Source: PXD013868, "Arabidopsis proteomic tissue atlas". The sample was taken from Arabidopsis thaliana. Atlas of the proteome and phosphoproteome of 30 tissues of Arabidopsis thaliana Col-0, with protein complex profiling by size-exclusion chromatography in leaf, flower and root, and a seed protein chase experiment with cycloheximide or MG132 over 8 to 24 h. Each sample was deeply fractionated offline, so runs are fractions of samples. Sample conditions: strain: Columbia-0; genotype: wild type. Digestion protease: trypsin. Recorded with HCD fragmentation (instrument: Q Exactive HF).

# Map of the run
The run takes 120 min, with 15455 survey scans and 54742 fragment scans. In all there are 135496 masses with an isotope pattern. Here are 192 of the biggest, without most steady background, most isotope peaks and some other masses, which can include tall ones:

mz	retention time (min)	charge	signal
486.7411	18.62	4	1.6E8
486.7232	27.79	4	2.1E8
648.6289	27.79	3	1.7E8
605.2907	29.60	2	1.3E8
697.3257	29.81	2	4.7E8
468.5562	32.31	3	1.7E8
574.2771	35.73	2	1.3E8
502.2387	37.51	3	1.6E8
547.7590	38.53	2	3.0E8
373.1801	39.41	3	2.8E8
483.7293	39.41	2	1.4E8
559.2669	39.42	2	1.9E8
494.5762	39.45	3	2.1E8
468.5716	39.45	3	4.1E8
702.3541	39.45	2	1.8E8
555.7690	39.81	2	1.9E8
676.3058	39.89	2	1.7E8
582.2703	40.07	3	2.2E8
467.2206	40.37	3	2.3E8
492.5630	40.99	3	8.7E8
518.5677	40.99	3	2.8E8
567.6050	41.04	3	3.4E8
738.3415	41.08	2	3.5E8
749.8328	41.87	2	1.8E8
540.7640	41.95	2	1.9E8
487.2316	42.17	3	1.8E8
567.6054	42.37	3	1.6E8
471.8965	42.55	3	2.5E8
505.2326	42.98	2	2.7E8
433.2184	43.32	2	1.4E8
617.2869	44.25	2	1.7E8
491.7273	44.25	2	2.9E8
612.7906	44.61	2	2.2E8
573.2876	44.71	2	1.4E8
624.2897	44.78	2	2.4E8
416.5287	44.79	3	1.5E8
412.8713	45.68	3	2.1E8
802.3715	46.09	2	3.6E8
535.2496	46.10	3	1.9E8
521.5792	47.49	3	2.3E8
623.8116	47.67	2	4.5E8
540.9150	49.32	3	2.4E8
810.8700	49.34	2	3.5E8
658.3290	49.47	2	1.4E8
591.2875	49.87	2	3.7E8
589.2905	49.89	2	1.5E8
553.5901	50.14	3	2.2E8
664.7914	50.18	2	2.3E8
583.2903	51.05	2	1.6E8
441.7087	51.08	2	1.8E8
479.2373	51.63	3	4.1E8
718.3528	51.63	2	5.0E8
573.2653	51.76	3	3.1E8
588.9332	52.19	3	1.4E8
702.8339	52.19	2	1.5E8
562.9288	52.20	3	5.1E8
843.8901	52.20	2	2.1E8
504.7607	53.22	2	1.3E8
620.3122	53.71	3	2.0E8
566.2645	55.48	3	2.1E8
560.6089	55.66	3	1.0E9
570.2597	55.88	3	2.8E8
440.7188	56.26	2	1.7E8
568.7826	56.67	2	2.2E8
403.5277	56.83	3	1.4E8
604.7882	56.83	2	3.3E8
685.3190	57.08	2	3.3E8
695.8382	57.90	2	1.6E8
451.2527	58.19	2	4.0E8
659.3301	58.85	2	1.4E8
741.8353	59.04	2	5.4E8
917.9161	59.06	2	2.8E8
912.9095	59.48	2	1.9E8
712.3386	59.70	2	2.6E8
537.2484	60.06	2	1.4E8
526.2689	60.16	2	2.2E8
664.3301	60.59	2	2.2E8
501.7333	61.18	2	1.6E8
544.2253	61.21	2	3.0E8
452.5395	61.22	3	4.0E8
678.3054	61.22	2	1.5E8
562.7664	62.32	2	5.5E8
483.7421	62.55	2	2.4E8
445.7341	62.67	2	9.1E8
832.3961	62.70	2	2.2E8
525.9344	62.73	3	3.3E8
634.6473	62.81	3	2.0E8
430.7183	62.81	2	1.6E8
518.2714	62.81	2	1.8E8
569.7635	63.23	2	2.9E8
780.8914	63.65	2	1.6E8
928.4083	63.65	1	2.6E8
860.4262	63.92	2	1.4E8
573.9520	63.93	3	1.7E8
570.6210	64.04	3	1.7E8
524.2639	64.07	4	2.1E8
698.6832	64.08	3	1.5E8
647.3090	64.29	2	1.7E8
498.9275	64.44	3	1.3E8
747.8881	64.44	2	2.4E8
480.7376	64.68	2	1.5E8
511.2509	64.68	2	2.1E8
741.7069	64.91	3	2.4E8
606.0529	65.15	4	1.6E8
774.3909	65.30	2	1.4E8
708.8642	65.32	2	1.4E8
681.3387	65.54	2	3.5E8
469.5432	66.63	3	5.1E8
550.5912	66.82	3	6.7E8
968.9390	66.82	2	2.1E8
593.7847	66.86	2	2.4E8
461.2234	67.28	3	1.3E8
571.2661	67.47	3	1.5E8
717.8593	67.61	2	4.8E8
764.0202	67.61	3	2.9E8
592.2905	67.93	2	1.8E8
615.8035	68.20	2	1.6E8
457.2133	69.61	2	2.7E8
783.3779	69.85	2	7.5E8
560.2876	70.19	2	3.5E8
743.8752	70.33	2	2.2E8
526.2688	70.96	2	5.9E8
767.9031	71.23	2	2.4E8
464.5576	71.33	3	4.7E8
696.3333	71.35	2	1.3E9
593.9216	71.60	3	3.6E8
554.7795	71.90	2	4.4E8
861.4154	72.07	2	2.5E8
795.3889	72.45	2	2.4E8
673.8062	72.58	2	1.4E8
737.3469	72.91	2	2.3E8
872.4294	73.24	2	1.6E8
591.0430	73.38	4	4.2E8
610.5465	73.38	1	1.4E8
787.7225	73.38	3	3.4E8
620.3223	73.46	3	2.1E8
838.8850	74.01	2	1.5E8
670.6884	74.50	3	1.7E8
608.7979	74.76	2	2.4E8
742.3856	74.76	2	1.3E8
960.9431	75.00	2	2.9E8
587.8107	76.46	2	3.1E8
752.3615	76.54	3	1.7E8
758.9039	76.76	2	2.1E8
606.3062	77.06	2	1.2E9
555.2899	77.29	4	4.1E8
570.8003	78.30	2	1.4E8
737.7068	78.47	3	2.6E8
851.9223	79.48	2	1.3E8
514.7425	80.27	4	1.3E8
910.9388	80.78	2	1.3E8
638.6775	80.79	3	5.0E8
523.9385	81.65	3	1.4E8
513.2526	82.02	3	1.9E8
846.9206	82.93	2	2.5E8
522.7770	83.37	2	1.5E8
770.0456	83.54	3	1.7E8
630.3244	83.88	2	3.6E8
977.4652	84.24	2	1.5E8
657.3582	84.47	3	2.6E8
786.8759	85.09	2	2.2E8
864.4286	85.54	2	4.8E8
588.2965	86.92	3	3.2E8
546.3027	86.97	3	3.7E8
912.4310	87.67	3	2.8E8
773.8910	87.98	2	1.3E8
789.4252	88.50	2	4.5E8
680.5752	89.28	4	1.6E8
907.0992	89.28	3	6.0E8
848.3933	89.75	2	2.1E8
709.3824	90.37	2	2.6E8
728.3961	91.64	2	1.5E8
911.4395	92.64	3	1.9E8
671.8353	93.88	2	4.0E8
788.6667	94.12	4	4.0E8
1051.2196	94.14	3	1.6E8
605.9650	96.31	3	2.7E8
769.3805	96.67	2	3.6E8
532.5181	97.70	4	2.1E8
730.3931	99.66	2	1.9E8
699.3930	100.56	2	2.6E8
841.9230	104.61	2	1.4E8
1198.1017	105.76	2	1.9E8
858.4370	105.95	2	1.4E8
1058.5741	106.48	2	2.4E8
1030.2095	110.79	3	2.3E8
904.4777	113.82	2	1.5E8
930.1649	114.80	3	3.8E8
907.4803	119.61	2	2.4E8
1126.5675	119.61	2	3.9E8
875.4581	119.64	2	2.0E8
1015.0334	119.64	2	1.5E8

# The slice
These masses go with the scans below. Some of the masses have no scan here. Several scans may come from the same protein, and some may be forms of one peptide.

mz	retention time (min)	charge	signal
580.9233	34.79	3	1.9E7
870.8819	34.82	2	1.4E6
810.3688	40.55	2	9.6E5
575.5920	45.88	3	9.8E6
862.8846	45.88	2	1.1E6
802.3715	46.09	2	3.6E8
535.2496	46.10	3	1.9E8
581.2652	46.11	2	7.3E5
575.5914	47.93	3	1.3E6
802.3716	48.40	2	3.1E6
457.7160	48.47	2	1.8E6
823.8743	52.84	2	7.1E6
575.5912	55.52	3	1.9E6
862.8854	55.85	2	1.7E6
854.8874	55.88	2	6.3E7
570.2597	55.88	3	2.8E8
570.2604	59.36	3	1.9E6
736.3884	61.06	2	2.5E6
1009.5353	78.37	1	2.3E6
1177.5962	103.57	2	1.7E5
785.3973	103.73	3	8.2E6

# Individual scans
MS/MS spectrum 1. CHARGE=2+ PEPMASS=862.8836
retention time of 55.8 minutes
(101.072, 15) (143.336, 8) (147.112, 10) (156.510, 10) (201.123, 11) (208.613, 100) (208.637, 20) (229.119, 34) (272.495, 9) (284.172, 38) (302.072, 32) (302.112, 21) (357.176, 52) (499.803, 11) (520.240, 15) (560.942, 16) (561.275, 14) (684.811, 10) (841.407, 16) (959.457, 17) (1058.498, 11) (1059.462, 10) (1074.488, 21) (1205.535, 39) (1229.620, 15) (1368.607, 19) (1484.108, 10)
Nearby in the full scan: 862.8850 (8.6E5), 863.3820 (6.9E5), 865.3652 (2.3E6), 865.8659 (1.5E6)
Ion assignments:
mz,ion
147.11,y1 +K
284.17,y2 +H
959.46,y9
1074.49,y10 +D
1205.54,y11 +M
1368.61,y12 +Y
684.81,y12²⁺
229.12,b2 +VE
357.18,b3 +Q
520.24,b4 +Y
201.12,a2
101.07,imm Q
Sequence: VEQYMDSGAVDM[Oxidation]VHK
Conf.: secure, 99%

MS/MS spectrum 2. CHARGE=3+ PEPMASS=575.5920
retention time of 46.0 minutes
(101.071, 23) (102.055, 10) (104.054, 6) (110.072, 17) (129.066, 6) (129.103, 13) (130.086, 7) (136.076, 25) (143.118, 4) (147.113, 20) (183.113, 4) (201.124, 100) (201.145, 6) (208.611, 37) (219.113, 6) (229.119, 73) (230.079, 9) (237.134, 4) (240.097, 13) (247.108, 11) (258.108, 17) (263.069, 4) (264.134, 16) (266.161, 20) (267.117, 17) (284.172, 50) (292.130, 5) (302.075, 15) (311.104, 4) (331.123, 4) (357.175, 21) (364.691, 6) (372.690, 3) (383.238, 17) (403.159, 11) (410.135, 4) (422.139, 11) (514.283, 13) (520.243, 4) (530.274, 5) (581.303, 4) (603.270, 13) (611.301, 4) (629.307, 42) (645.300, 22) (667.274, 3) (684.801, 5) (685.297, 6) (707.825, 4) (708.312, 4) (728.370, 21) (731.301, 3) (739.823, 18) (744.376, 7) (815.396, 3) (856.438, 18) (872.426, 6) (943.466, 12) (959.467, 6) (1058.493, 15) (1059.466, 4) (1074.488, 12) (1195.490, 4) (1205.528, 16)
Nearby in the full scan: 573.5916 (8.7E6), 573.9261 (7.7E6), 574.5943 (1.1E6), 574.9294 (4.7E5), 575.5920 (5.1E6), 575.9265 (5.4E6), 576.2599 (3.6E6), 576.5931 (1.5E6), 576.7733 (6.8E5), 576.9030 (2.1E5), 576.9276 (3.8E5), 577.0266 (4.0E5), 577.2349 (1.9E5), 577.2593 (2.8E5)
The same neutral mass as scan 1, in a different charge state, but 10 min earlier. A modification may sit on another residue here, which would move the fragments between the two sites. The peaks in common include scan 1's b2, b3, b4, y1, y2, y11 and y12²⁺.
Ion assignments:
mz,ion
147.11,y1 +K
284.17,y2 +H
383.24,y3 +V
514.28,y4 +M
629.31,y5 +D
728.37,y6 +V
364.69,y6²⁺
856.44,y8 +GA
943.47,y9 +S
1058.49,y10 +D
1205.53,y11 +M[Oxidation]
603.27,y11²⁺
684.80,y12²⁺ +Y
229.12,b2 +VE
357.18,b3 +Q
520.24,b4 +Y
667.27,b5 +M[Oxidation]
129.10,y1-H2O
130.09,y1-NH3
266.16,y2-H2O
611.30,y5-H2O
739.82,y13-H2O²⁺
201.12,a2
129.07,internal GA
237.13,internal VH
240.10,internal EQ-H2O
258.11,internal EQ
263.07,internal M[Oxidation]D
264.13,internal QY-CO
292.13,internal QY
311.10,internal YM[Oxidation]
331.12,internal DSGA
101.07,imm Q
102.06,imm E
104.05,imm M
110.07,imm H
136.08,imm Y
685.30,y12²⁺ isotope
Sequence: VEQYM[Oxidation]DSGAVDMVHK
Conf.: secure, 98%

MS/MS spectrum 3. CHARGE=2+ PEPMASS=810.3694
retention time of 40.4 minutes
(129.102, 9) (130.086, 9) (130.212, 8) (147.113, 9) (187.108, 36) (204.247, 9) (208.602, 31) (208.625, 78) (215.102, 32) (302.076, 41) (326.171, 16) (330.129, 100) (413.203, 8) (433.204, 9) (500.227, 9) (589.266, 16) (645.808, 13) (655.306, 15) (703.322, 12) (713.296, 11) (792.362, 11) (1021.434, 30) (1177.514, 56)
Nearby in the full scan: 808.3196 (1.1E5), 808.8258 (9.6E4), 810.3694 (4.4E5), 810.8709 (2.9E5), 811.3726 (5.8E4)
Ion assignments: no assignments
Sequence: unassigned

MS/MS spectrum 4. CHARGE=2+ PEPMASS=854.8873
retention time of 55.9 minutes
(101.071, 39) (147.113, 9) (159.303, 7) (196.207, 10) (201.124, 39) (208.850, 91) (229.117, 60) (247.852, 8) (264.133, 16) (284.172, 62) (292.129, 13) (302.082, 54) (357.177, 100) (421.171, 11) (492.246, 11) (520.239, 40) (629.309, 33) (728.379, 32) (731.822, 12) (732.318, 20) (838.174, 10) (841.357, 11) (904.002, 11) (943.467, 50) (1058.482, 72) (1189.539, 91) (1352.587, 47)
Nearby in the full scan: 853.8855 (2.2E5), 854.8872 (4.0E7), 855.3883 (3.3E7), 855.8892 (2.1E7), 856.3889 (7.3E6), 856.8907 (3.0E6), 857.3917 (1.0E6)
Against scan 1, this peptide measures about 15.99 Da lighter. Shared peaks include that scan's b2, b3, b4, y1 and y2. Shifted by that mass: that scan's y9 to 943.47, y10 to 1058.48, y11 to 1189.54, y12 to 1352.59.
Ion assignments:
mz,ion
147.11,y1 +K
284.17,y2 +H
629.31,y5 +DMV
728.38,y6 +V
943.47,y9 +SGA
1058.48,y10 +D
1189.54,y11 +M
1352.59,y12 +Y
229.12,b2 +VE
357.18,b3 +Q
520.24,b4 +Y
731.82,y13-H2O²⁺
732.32,y13-NH3²⁺
201.12,a2
492.25,a4
264.13,internal QY-CO
292.13,internal QY
421.17,internal EQY
101.07,imm Q
Sequence: VEQYMDSGAVDMVHK
Conf.: secure, 99%

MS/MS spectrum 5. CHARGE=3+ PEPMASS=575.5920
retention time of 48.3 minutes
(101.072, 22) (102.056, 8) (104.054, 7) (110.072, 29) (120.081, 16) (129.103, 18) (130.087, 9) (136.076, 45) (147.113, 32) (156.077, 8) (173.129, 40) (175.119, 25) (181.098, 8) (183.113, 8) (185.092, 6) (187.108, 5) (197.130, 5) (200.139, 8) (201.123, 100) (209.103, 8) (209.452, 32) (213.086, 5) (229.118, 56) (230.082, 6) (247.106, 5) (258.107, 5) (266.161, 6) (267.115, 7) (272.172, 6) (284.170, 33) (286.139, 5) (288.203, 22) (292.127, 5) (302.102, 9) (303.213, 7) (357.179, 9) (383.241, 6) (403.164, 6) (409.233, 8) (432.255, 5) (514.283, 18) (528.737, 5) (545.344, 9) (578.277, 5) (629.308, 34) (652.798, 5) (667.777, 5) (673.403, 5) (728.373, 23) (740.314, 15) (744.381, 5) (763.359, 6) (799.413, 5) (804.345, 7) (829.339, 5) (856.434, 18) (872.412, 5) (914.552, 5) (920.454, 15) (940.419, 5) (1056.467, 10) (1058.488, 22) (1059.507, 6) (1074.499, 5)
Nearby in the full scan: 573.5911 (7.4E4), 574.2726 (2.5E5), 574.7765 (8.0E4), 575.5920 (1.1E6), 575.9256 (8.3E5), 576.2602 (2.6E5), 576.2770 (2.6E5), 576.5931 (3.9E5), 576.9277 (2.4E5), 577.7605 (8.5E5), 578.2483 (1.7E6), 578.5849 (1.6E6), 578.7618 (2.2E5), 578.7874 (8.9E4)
Same precursor as scan 2, but 2 min later. The peaks in common include scan 2's y1, y2, y3, y4, y5, y6, y8 and y10.
Ion assignments:
mz,ion
147.11,y1 +K
284.17,y2 +H
383.24,y3 +V
514.28,y4 +M
629.31,y5 +D
728.37,y6 +V
799.41,y7 +A
856.43,y8 +G
1058.49,y10 +DS
229.12,b2 +VE
357.18,b3 +Q
129.10,y1-H2O
130.09,y1-NH3
266.16,y2-H2O
740.31,y13-NH3²⁺
804.35,y14-H2O²⁺
201.12,a2
258.11,internal EQ
286.14,internal AVD
292.13,internal QY
101.07,imm Q
102.06,imm E
104.05,imm M
110.07,imm H
136.08,imm Y
Sequence: VEQYM[Oxidation]DSGAVDMVHK
Conf.: secure, 99%

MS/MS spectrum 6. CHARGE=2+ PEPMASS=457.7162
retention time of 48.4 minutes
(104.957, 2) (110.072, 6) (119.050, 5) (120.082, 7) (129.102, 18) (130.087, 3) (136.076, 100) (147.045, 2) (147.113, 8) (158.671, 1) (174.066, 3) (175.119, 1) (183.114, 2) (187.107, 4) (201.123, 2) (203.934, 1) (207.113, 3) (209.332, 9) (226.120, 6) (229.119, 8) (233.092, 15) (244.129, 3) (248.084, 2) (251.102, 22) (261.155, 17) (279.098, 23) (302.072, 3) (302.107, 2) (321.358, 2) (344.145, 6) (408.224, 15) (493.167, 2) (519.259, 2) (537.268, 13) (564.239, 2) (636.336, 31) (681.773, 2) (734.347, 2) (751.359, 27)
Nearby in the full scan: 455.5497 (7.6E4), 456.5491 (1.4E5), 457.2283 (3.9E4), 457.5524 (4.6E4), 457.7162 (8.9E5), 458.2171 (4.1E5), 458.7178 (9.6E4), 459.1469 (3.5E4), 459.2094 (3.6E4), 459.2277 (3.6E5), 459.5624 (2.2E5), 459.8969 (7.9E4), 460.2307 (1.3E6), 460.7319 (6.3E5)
Ion assignments:
mz,ion
147.11,y1 +K
261.16,y2 +N
408.22,y3 +F
537.27,y4 +E
636.34,y5 +V
751.36,y6 +D
279.10,b2 +YD
129.10,y1-H2O
130.09,y1-NH3
244.13,y2-NH3
519.26,y4-H2O
251.10,a2
201.12,internal VE-CO
229.12,internal VE
344.15,internal DVE
120.08,imm F
136.08,imm Y
Sequence: YDVEFNK
Conf.: secure, 99%

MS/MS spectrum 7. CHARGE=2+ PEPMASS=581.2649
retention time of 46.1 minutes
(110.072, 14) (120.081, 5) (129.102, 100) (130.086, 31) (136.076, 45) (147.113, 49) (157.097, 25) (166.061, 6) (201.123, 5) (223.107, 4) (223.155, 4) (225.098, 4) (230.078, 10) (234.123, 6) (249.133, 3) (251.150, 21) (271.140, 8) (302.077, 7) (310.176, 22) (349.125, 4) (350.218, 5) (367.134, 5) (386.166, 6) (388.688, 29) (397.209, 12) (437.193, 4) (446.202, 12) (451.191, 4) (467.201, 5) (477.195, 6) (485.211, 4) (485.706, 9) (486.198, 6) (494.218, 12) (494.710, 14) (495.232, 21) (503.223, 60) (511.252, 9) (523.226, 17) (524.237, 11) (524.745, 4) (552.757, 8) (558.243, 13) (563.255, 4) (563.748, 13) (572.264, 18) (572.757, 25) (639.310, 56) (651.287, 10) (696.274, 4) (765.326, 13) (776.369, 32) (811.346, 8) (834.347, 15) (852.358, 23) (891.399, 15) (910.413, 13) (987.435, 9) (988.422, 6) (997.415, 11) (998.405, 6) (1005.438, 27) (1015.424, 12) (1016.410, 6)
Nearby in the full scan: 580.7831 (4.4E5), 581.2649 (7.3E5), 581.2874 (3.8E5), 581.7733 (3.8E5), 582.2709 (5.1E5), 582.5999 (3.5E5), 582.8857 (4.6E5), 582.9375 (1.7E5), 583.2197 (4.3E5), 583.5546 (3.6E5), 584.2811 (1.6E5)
Ion assignments:
mz,ion
147.11,y1 +K
310.18,y2 +Y
397.21,y3 +S
511.25,y4 +N
639.31,y6 +GA
776.37,y7 +H
388.69,y7²⁺
891.40,y8 +D
446.20,y8²⁺
1005.44,y9 +N
503.22,y9²⁺
552.76,y10²⁺ +V
157.10,b2 +GV
271.14,b3 +N
386.17,b4 +D
523.23,b5 +H
651.29,b7 +GA
765.33,b8 +N
852.36,b9 +S
1015.42,b10 +Y
130.09,y1-NH3
437.19,y8-H2O²⁺
987.44,y9-H2O
494.71,y9-NH3²⁺
834.35,b9-H2O
997.42,b10-H2O
998.41,b10-NH3
129.10,a2
495.23,a5
572.26,prec-H2O²⁺
572.76,prec-NH3²⁺
230.08,internal ND
367.13,internal NDH
110.07,imm H
136.08,imm Y
Sequence: GVNDHGANSYK
Conf.: secure, 99%

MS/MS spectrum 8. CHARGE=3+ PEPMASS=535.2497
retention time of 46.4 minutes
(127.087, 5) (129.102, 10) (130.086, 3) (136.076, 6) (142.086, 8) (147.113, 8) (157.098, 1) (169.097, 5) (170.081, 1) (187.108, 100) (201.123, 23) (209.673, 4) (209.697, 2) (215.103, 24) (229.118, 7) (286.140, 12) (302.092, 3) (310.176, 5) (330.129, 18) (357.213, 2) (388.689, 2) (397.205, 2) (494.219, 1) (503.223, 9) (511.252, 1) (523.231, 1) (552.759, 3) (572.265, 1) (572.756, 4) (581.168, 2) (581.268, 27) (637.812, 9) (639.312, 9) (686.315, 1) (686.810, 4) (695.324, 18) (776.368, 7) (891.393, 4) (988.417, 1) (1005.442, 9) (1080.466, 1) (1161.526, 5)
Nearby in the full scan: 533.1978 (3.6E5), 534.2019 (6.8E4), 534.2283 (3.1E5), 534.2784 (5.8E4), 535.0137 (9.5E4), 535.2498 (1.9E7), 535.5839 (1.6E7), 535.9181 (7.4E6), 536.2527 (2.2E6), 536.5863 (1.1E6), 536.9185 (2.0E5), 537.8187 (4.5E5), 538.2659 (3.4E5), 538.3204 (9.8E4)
Relative to scan 7, the neutral mass is about 442.21 Da heavier. The two peak together, so the shorter may have broken off the longer in the ion source. The peaks in common include scan 7's y4, y6, y7, y7²⁺, y8, y9, y9²⁺ and y10²⁺.
Ion assignments:
mz,ion
147.11,y1 +K
310.18,y2 +Y
397.21,y3 +S
511.25,y4 +N
639.31,y6 +GA
776.37,y7 +H
388.69,y7²⁺
891.39,y8 +D
1005.44,y9 +N
503.22,y9²⁺
552.76,y10²⁺ +V
1161.53,y11 +G
581.27,y11²⁺
637.81,y12²⁺ +I
695.32,y13²⁺ +D
215.10,b2 +DV
330.13,b3 +D
129.10,y1-H2O
130.09,y1-NH3
494.22,y4-NH3
988.42,y9-NH3
572.27,y11-H2O²⁺
572.76,y11-NH3²⁺
686.32,y13-H2O²⁺
686.81,y13-NH3²⁺
187.11,a2
157.10,internal GV
201.12,internal DI-CO
229.12,internal DI
286.14,internal DIG
136.08,imm Y
Sequence: DVDIGVNDHGANSYK
Conf.: secure, 99%

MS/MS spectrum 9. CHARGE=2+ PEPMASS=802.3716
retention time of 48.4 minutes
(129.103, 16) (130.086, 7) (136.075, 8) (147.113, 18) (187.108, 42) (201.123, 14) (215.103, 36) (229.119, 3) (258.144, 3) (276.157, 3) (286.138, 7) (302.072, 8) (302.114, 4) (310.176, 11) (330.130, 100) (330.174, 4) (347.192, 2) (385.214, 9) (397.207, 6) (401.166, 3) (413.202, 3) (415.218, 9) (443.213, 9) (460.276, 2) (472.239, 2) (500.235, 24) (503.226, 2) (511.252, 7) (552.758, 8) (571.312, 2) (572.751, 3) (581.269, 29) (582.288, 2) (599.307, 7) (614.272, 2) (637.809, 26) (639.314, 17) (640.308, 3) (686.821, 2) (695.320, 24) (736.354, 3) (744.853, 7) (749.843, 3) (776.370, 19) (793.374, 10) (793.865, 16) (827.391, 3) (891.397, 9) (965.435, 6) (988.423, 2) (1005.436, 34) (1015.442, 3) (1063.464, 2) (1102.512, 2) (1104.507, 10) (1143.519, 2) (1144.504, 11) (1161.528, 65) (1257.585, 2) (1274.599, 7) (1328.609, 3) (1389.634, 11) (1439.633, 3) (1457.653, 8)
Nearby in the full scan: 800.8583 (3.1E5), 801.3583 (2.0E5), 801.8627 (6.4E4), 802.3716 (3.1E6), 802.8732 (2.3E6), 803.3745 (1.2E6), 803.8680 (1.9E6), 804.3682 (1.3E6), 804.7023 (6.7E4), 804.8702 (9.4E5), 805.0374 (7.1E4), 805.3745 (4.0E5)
Same neutral mass as scan 8, at another charge, but 2 min later. Shared peaks include that scan's y8, y9, y9²⁺, y10²⁺, y11, y11²⁺, y12²⁺ and y13²⁺.
Ion assignments:
mz,ion
147.11,y1 +K
310.18,y2 +Y
397.21,y3 +S
511.25,y4 +N
582.29,y5 +A
639.31,y6 +G
776.37,y7 +H
891.40,y8 +D
1005.44,y9 +N
503.23,y9²⁺
1104.51,y10 +V
552.76,y10²⁺
1161.53,y11 +G
581.27,y11²⁺
1274.60,y12 +I
637.81,y12²⁺
1389.63,y13 +D
695.32,y13²⁺
744.85,y14²⁺ +V
215.10,b2 +DV
330.13,b3 +D
443.21,b4 +I
500.24,b5 +G
599.31,b6 +V
965.44,b9 +NDH
129.10,y1-H2O
130.09,y1-NH3
988.42,y9-NH3
1143.52,y11-H2O
1144.50,y11-NH3
572.75,y11-NH3²⁺
1257.59,y12-NH3
1439.63,b14-H2O
187.11,a2
415.22,a4
472.24,a5
571.31,a6
793.37,prec-H2O²⁺
793.87,prec-NH3²⁺
201.12,internal DI-CO
229.12,internal DI
286.14,internal DIG
136.08,imm Y
Sequence: DVDIGVNDHGANSYK
Conf.: secure, 99%

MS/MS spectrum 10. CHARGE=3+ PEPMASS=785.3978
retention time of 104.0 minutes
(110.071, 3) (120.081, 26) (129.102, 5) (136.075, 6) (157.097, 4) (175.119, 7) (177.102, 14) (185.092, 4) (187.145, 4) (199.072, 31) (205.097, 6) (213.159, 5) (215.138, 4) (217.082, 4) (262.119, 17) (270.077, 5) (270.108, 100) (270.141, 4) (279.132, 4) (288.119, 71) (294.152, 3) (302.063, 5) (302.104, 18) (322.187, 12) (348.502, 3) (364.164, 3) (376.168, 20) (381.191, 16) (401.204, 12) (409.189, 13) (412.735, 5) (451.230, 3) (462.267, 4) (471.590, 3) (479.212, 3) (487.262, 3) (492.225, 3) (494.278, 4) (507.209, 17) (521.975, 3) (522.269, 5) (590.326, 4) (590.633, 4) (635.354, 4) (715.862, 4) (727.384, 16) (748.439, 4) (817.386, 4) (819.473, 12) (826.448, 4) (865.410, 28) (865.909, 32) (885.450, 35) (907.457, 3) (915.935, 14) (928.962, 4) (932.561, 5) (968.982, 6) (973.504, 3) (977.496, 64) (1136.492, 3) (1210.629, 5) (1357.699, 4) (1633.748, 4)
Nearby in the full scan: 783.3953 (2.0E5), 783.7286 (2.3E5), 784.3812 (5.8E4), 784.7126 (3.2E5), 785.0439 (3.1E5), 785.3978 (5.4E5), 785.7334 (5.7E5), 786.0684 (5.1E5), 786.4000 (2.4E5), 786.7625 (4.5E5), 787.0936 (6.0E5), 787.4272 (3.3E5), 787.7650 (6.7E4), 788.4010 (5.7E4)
Ion assignments:
mz,ion
175.12,y1 +R
322.19,y2 +F
451.23,y3 +E
522.27,y4 +A
635.35,y5 +L
748.44,y6 +L
819.47,y7 +A
932.56,y8 +I
885.45,y15²⁺
928.96,y16²⁺ +S
977.50,y17²⁺ +P
217.08,b2 +DT
288.12,b3 +A
401.20,b4 +L
968.98,y17-NH3²⁺
199.07,b2-H2O
270.11,b3-H2O
157.10,internal PS-CO
185.09,internal PS
110.07,imm H
120.08,imm F
Sequence: DTALPSPEWSSNHIALLAEFR
Conf.: secure, 99%

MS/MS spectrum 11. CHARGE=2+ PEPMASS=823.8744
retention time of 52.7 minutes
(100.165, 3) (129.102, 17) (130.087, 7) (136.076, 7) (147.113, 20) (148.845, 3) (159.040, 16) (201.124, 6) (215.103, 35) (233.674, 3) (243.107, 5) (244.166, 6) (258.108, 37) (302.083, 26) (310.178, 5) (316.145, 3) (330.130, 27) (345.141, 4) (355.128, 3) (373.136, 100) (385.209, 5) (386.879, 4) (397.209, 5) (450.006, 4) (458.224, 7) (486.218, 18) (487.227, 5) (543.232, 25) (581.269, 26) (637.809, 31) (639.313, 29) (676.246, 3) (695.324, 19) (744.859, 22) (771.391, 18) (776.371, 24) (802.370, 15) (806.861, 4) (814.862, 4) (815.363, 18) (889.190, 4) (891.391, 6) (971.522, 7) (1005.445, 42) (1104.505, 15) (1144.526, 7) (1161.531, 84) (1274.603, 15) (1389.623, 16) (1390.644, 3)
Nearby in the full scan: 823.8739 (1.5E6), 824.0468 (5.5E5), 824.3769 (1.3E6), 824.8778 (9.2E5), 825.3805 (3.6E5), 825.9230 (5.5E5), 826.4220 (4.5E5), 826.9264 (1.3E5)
Against scan 9, this peptide measures about 43.01 Da heavier. Shared peaks include that scan's y10, y11, y11²⁺, y12, y12²⁺, y13, y13²⁺ and y14²⁺. Moved by the same mass: that scan's b2 to 258.11, b3 to 373.14, b4 to 486.22.
Ion assignments:
mz,ion
147.11,y1 +K
310.18,y2 +Y
397.21,y3 +S
639.31,y6 +GAN
776.37,y7 +H
891.39,y8 +D
1005.45,y9 +N
1104.51,y10 +V
1161.53,y11 +G
581.27,y11²⁺
1274.60,y12 +I
637.81,y12²⁺
1389.62,y13 +D
695.32,y13²⁺
744.86,y14²⁺ +V
159.04,b1 +[Carbamyl]-D
258.11,b2 +V
373.14,b3 +D
486.22,b4 +I
129.10,y1-H2O
130.09,y1-NH3
355.13,b3-H2O
345.14,a3
458.22,a4
814.86,prec-H2O²⁺
815.36,prec-NH3²⁺
215.10,internal VD
243.11,internal GAN
385.21,internal VDIG
136.08,imm Y
Sequence: [Carbamyl]-DVDIGVNDHGANSYK
Conf.: probable, 90%

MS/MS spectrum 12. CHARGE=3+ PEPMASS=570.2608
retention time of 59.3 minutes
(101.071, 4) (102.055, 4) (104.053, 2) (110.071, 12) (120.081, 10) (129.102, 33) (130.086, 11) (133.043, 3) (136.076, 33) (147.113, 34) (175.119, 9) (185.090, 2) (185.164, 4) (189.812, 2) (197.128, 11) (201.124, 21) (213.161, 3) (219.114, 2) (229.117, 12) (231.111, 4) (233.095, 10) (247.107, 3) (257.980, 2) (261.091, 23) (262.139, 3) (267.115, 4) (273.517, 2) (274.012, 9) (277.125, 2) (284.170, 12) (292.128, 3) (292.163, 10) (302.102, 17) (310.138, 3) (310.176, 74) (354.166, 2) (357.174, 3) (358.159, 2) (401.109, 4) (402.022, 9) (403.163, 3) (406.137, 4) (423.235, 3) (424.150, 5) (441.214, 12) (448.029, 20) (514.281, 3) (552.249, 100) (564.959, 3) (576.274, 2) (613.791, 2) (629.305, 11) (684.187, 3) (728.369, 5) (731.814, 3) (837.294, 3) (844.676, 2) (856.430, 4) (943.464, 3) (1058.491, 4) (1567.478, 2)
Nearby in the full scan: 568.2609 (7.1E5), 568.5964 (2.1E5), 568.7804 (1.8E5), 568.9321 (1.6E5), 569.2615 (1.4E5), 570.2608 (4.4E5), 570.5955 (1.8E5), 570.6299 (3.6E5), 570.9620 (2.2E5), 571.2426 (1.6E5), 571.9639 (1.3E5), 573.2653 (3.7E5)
The same neutral mass as scan 4, in a different charge state, but 3 min later. The peaks in common include scan 4's b2, b3, y1, y2, y5, y6, y9 and y10.
Ion assignments:
mz,ion
147.11,y1 +K
284.17,y2 +H
514.28,y4 +MV
629.31,y5 +D
728.37,y6 +V
856.43,y8 +GA
943.46,y9 +S
1058.49,y10 +D
229.12,b2 +VE
357.17,b3 +Q
129.10,y1-H2O
130.09,y1-NH3
201.12,a2
101.07,imm Q
102.06,imm E
104.05,imm M
110.07,imm H
136.08,imm Y
Sequence: VEQYMDSGAVDMVHK
Conf.: secure, 99%

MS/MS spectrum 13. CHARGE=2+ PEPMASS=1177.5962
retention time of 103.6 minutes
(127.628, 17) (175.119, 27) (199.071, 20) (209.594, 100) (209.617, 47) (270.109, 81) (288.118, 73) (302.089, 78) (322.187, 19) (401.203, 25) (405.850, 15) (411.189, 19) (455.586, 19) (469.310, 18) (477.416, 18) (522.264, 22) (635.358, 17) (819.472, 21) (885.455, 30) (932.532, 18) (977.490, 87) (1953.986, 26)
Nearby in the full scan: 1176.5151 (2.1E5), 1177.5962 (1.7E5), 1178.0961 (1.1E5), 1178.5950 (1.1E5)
Same neutral mass as scan 10, in a different charge state and at about the same time. Recurring here: that scan's b4, y1, y2, y4, y5, y7, y15²⁺ and y17²⁺.
Ion assignments:
mz,ion
175.12,y1 +R
322.19,y2 +F
522.26,y4 +AE
635.36,y5 +L
819.47,y7 +AL
885.46,y15²⁺
1953.99,y17 +PS
977.49,y17²⁺
288.12,b3 +DTA
401.20,b4 +L
199.07,b2-H2O
270.11,b3-H2O
411.19,internal PSPE
Sequence: DTALPSPEWSSNHIALLAEFR
Conf.: probable, 90%

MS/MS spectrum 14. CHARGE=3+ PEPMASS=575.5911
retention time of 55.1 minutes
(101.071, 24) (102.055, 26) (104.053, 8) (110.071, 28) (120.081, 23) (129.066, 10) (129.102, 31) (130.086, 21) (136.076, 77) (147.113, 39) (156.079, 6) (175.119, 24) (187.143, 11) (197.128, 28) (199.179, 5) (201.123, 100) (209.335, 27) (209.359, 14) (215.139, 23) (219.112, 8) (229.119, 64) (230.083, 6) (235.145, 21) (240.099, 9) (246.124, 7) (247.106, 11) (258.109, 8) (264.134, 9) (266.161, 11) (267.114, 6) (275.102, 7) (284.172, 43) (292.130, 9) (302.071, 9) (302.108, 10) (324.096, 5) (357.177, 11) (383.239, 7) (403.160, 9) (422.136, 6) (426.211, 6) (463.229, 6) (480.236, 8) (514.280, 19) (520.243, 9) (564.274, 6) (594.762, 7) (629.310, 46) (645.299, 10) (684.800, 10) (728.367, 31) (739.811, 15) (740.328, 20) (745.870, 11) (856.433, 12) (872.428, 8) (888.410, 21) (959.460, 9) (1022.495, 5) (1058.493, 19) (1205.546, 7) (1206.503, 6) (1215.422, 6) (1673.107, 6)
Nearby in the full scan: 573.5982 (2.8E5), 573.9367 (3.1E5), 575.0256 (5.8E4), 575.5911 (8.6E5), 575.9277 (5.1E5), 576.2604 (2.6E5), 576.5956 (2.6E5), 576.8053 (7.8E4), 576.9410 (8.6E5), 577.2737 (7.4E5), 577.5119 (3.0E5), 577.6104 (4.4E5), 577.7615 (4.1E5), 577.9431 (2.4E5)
The same neutral mass as scan 1, at another charge. A modification may sit on another residue here, which would move the fragments between the two sites. The peaks in common include scan 1's b2, b3, b4, y1, y2 and y12²⁺.
Ion assignments:
mz,ion
147.11,y1 +K
284.17,y2 +H
383.24,y3 +V
514.28,y4 +M
629.31,y5 +D
856.43,y8 +GAV
1058.49,y10 +DS
684.80,y12²⁺ +YM[Oxidation]
229.12,b2 +VE
357.18,b3 +Q
520.24,b4 +Y
129.10,y1-H2O
130.09,y1-NH3
266.16,y2-H2O
463.23,y9-H2O²⁺
594.76,y11-NH3²⁺
201.12,a2
129.07,internal GA
240.10,internal EQ-H2O
258.11,internal EQ
264.13,internal QY-CO
292.13,internal QY
101.07,imm Q
102.06,imm E
104.05,imm M
110.07,imm H
136.08,imm Y
Sequence: VEQYM[Oxidation]DSGAVDMVHK
Conf.: secure, 99%

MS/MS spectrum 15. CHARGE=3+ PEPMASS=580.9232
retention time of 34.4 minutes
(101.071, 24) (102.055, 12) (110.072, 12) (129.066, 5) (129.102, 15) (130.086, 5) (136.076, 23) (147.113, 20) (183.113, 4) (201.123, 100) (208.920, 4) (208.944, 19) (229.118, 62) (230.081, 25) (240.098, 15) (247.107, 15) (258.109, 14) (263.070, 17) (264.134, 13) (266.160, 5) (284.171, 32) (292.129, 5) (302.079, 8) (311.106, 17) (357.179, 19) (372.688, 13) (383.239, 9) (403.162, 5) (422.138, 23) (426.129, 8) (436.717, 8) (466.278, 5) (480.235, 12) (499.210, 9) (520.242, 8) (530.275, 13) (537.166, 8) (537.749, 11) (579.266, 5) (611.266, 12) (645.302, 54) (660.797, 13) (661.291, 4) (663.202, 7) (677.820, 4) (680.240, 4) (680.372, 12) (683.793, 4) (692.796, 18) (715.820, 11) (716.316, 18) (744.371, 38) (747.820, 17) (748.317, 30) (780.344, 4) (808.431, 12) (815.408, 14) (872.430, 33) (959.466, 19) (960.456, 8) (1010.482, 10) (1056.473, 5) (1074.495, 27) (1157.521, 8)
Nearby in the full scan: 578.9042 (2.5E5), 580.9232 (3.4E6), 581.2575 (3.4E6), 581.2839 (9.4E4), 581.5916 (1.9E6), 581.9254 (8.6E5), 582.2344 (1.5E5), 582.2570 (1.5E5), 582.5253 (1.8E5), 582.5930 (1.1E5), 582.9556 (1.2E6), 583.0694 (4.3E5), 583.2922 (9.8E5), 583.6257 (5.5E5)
Relative to scan 2, the neutral mass is about 15.99 Da heavier. Recurring here: that scan's b2, b3, b4, y1, y2 and y3. Shifted by that mass, divided by the ion's charge: that scan's y4 to 530.28, y5 to 645.30, y6 to 744.37, y6²⁺ to 372.69, y8 to 872.43.
Ion assignments:
mz,ion
147.11,y1 +K
284.17,y2 +H
383.24,y3 +V
530.28,y4 +M[Oxidation]
645.30,y5 +D
744.37,y6 +V
372.69,y6²⁺
815.41,y7 +A
872.43,y8 +G
436.72,y8²⁺
959.47,y9 +S
480.24,y9²⁺
1074.50,y10 +D
537.75,y10²⁺
611.27,y11²⁺ +M[Oxidation]
692.80,y12²⁺ +Y
229.12,b2 +VE
357.18,b3 +Q
520.24,b4 +Y
129.10,y1-H2O
130.09,y1-NH3
266.16,y2-H2O
466.28,y4-CH4SO
680.37,y6-CH4SO
808.43,y8-CH4SO
1056.47,y10-H2O
1157.52,y11-CH4SO
579.27,y11-CH4SO²⁺
660.80,y12-CH4SO²⁺
683.79,y12-H2O²⁺
747.82,y13-H2O²⁺
748.32,y13-NH3²⁺
201.12,a2
129.07,internal GA
240.10,internal EQ-H2O
258.11,internal EQ
263.07,internal M[Oxidation]D
264.13,internal QY-CO
292.13,internal QY
311.11,internal YM[Oxidation]
101.07,imm Q
102.06,imm E
110.07,imm H
136.08,imm Y
Sequence: VEQYM[Oxidation]DSGAVDM[Oxidation]VHK
Conf.: secure, 99%

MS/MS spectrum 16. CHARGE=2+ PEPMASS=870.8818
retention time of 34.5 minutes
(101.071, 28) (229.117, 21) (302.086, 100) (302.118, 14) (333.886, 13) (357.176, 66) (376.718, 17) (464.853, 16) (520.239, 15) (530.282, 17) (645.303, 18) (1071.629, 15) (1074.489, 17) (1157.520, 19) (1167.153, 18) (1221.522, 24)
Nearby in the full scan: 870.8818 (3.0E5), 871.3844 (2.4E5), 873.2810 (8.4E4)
Same neutral mass as scan 15, in a different charge state and at about the same time. Shared peaks include scan 15's b2, b3, b4, y4, y5 and y10.
Ion assignments:
mz,ion
530.28,y4
645.30,y5 +D
1074.49,y10
1221.52,y11 +M[Oxidation]
229.12,b2 +VE
357.18,b3 +Q
520.24,b4 +Y
1157.52,y11-CH4SO
101.07,imm Q
Sequence: VEQYM[Oxidation]DSGAVDM[Oxidation]VHK
Conf.: probable, 90%

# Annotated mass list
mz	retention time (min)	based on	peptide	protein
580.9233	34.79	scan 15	VEQYM[Oxidation]DSGAVDM[Oxidation]VHK	At4g20830
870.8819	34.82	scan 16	VEQYM[Oxidation]DSGAVDM[Oxidation]VHK	At4g20830
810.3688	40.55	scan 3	unknown	-
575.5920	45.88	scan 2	VEQYM[Oxidation]DSGAVDMVHK	At4g20830
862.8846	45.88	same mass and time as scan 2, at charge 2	VEQYM[Oxidation]DSGAVDMVHK	At4g20830
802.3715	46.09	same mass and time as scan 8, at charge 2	DVDIGVNDHGANSYK	At4g20830
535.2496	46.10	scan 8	DVDIGVNDHGANSYK	At4g20830
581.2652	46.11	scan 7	GVNDHGANSYK	At4g20830
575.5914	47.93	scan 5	VEQYM[Oxidation]DSGAVDMVHK	At4g20830
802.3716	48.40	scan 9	DVDIGVNDHGANSYK	At4g20830
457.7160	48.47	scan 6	YDVEFNK	CCR4-2
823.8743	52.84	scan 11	[Carbamyl]-DVDIGVNDHGANSYK	At4g20830
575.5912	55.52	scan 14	VEQYM[Oxidation]DSGAVDMVHK	At4g20830
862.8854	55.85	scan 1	VEQYMDSGAVDM[Oxidation]VHK	At4g20830
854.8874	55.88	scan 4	VEQYMDSGAVDMVHK	At4g20830
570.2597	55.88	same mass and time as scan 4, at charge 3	VEQYMDSGAVDMVHK	At4g20830
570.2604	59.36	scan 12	VEQYMDSGAVDMVHK	At4g20830
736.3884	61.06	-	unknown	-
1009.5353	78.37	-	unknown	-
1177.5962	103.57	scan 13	DTALPSPEWSSNHIALLAEFR	CCR4-2
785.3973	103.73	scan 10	DTALPSPEWSSNHIALLAEFR	CCR4-2

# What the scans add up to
- Scans 1, 2, 4, 5, 7, 8, 9, 11, 12, 14, 15 and 16: 3 peptides of Berberine bridge enzyme-like 19 (At4g20830, Q9SVG4). These scans cover residues 266-280 and 483-497 of its 570 residues.
- Scans 6, 10 and 13: 2 peptides of Carbon catabolite repressor protein 4 homolog 2 (CCR4-2, Q9M2F8). These scans cover residues 358-364 and 575-595 of its 603 residues.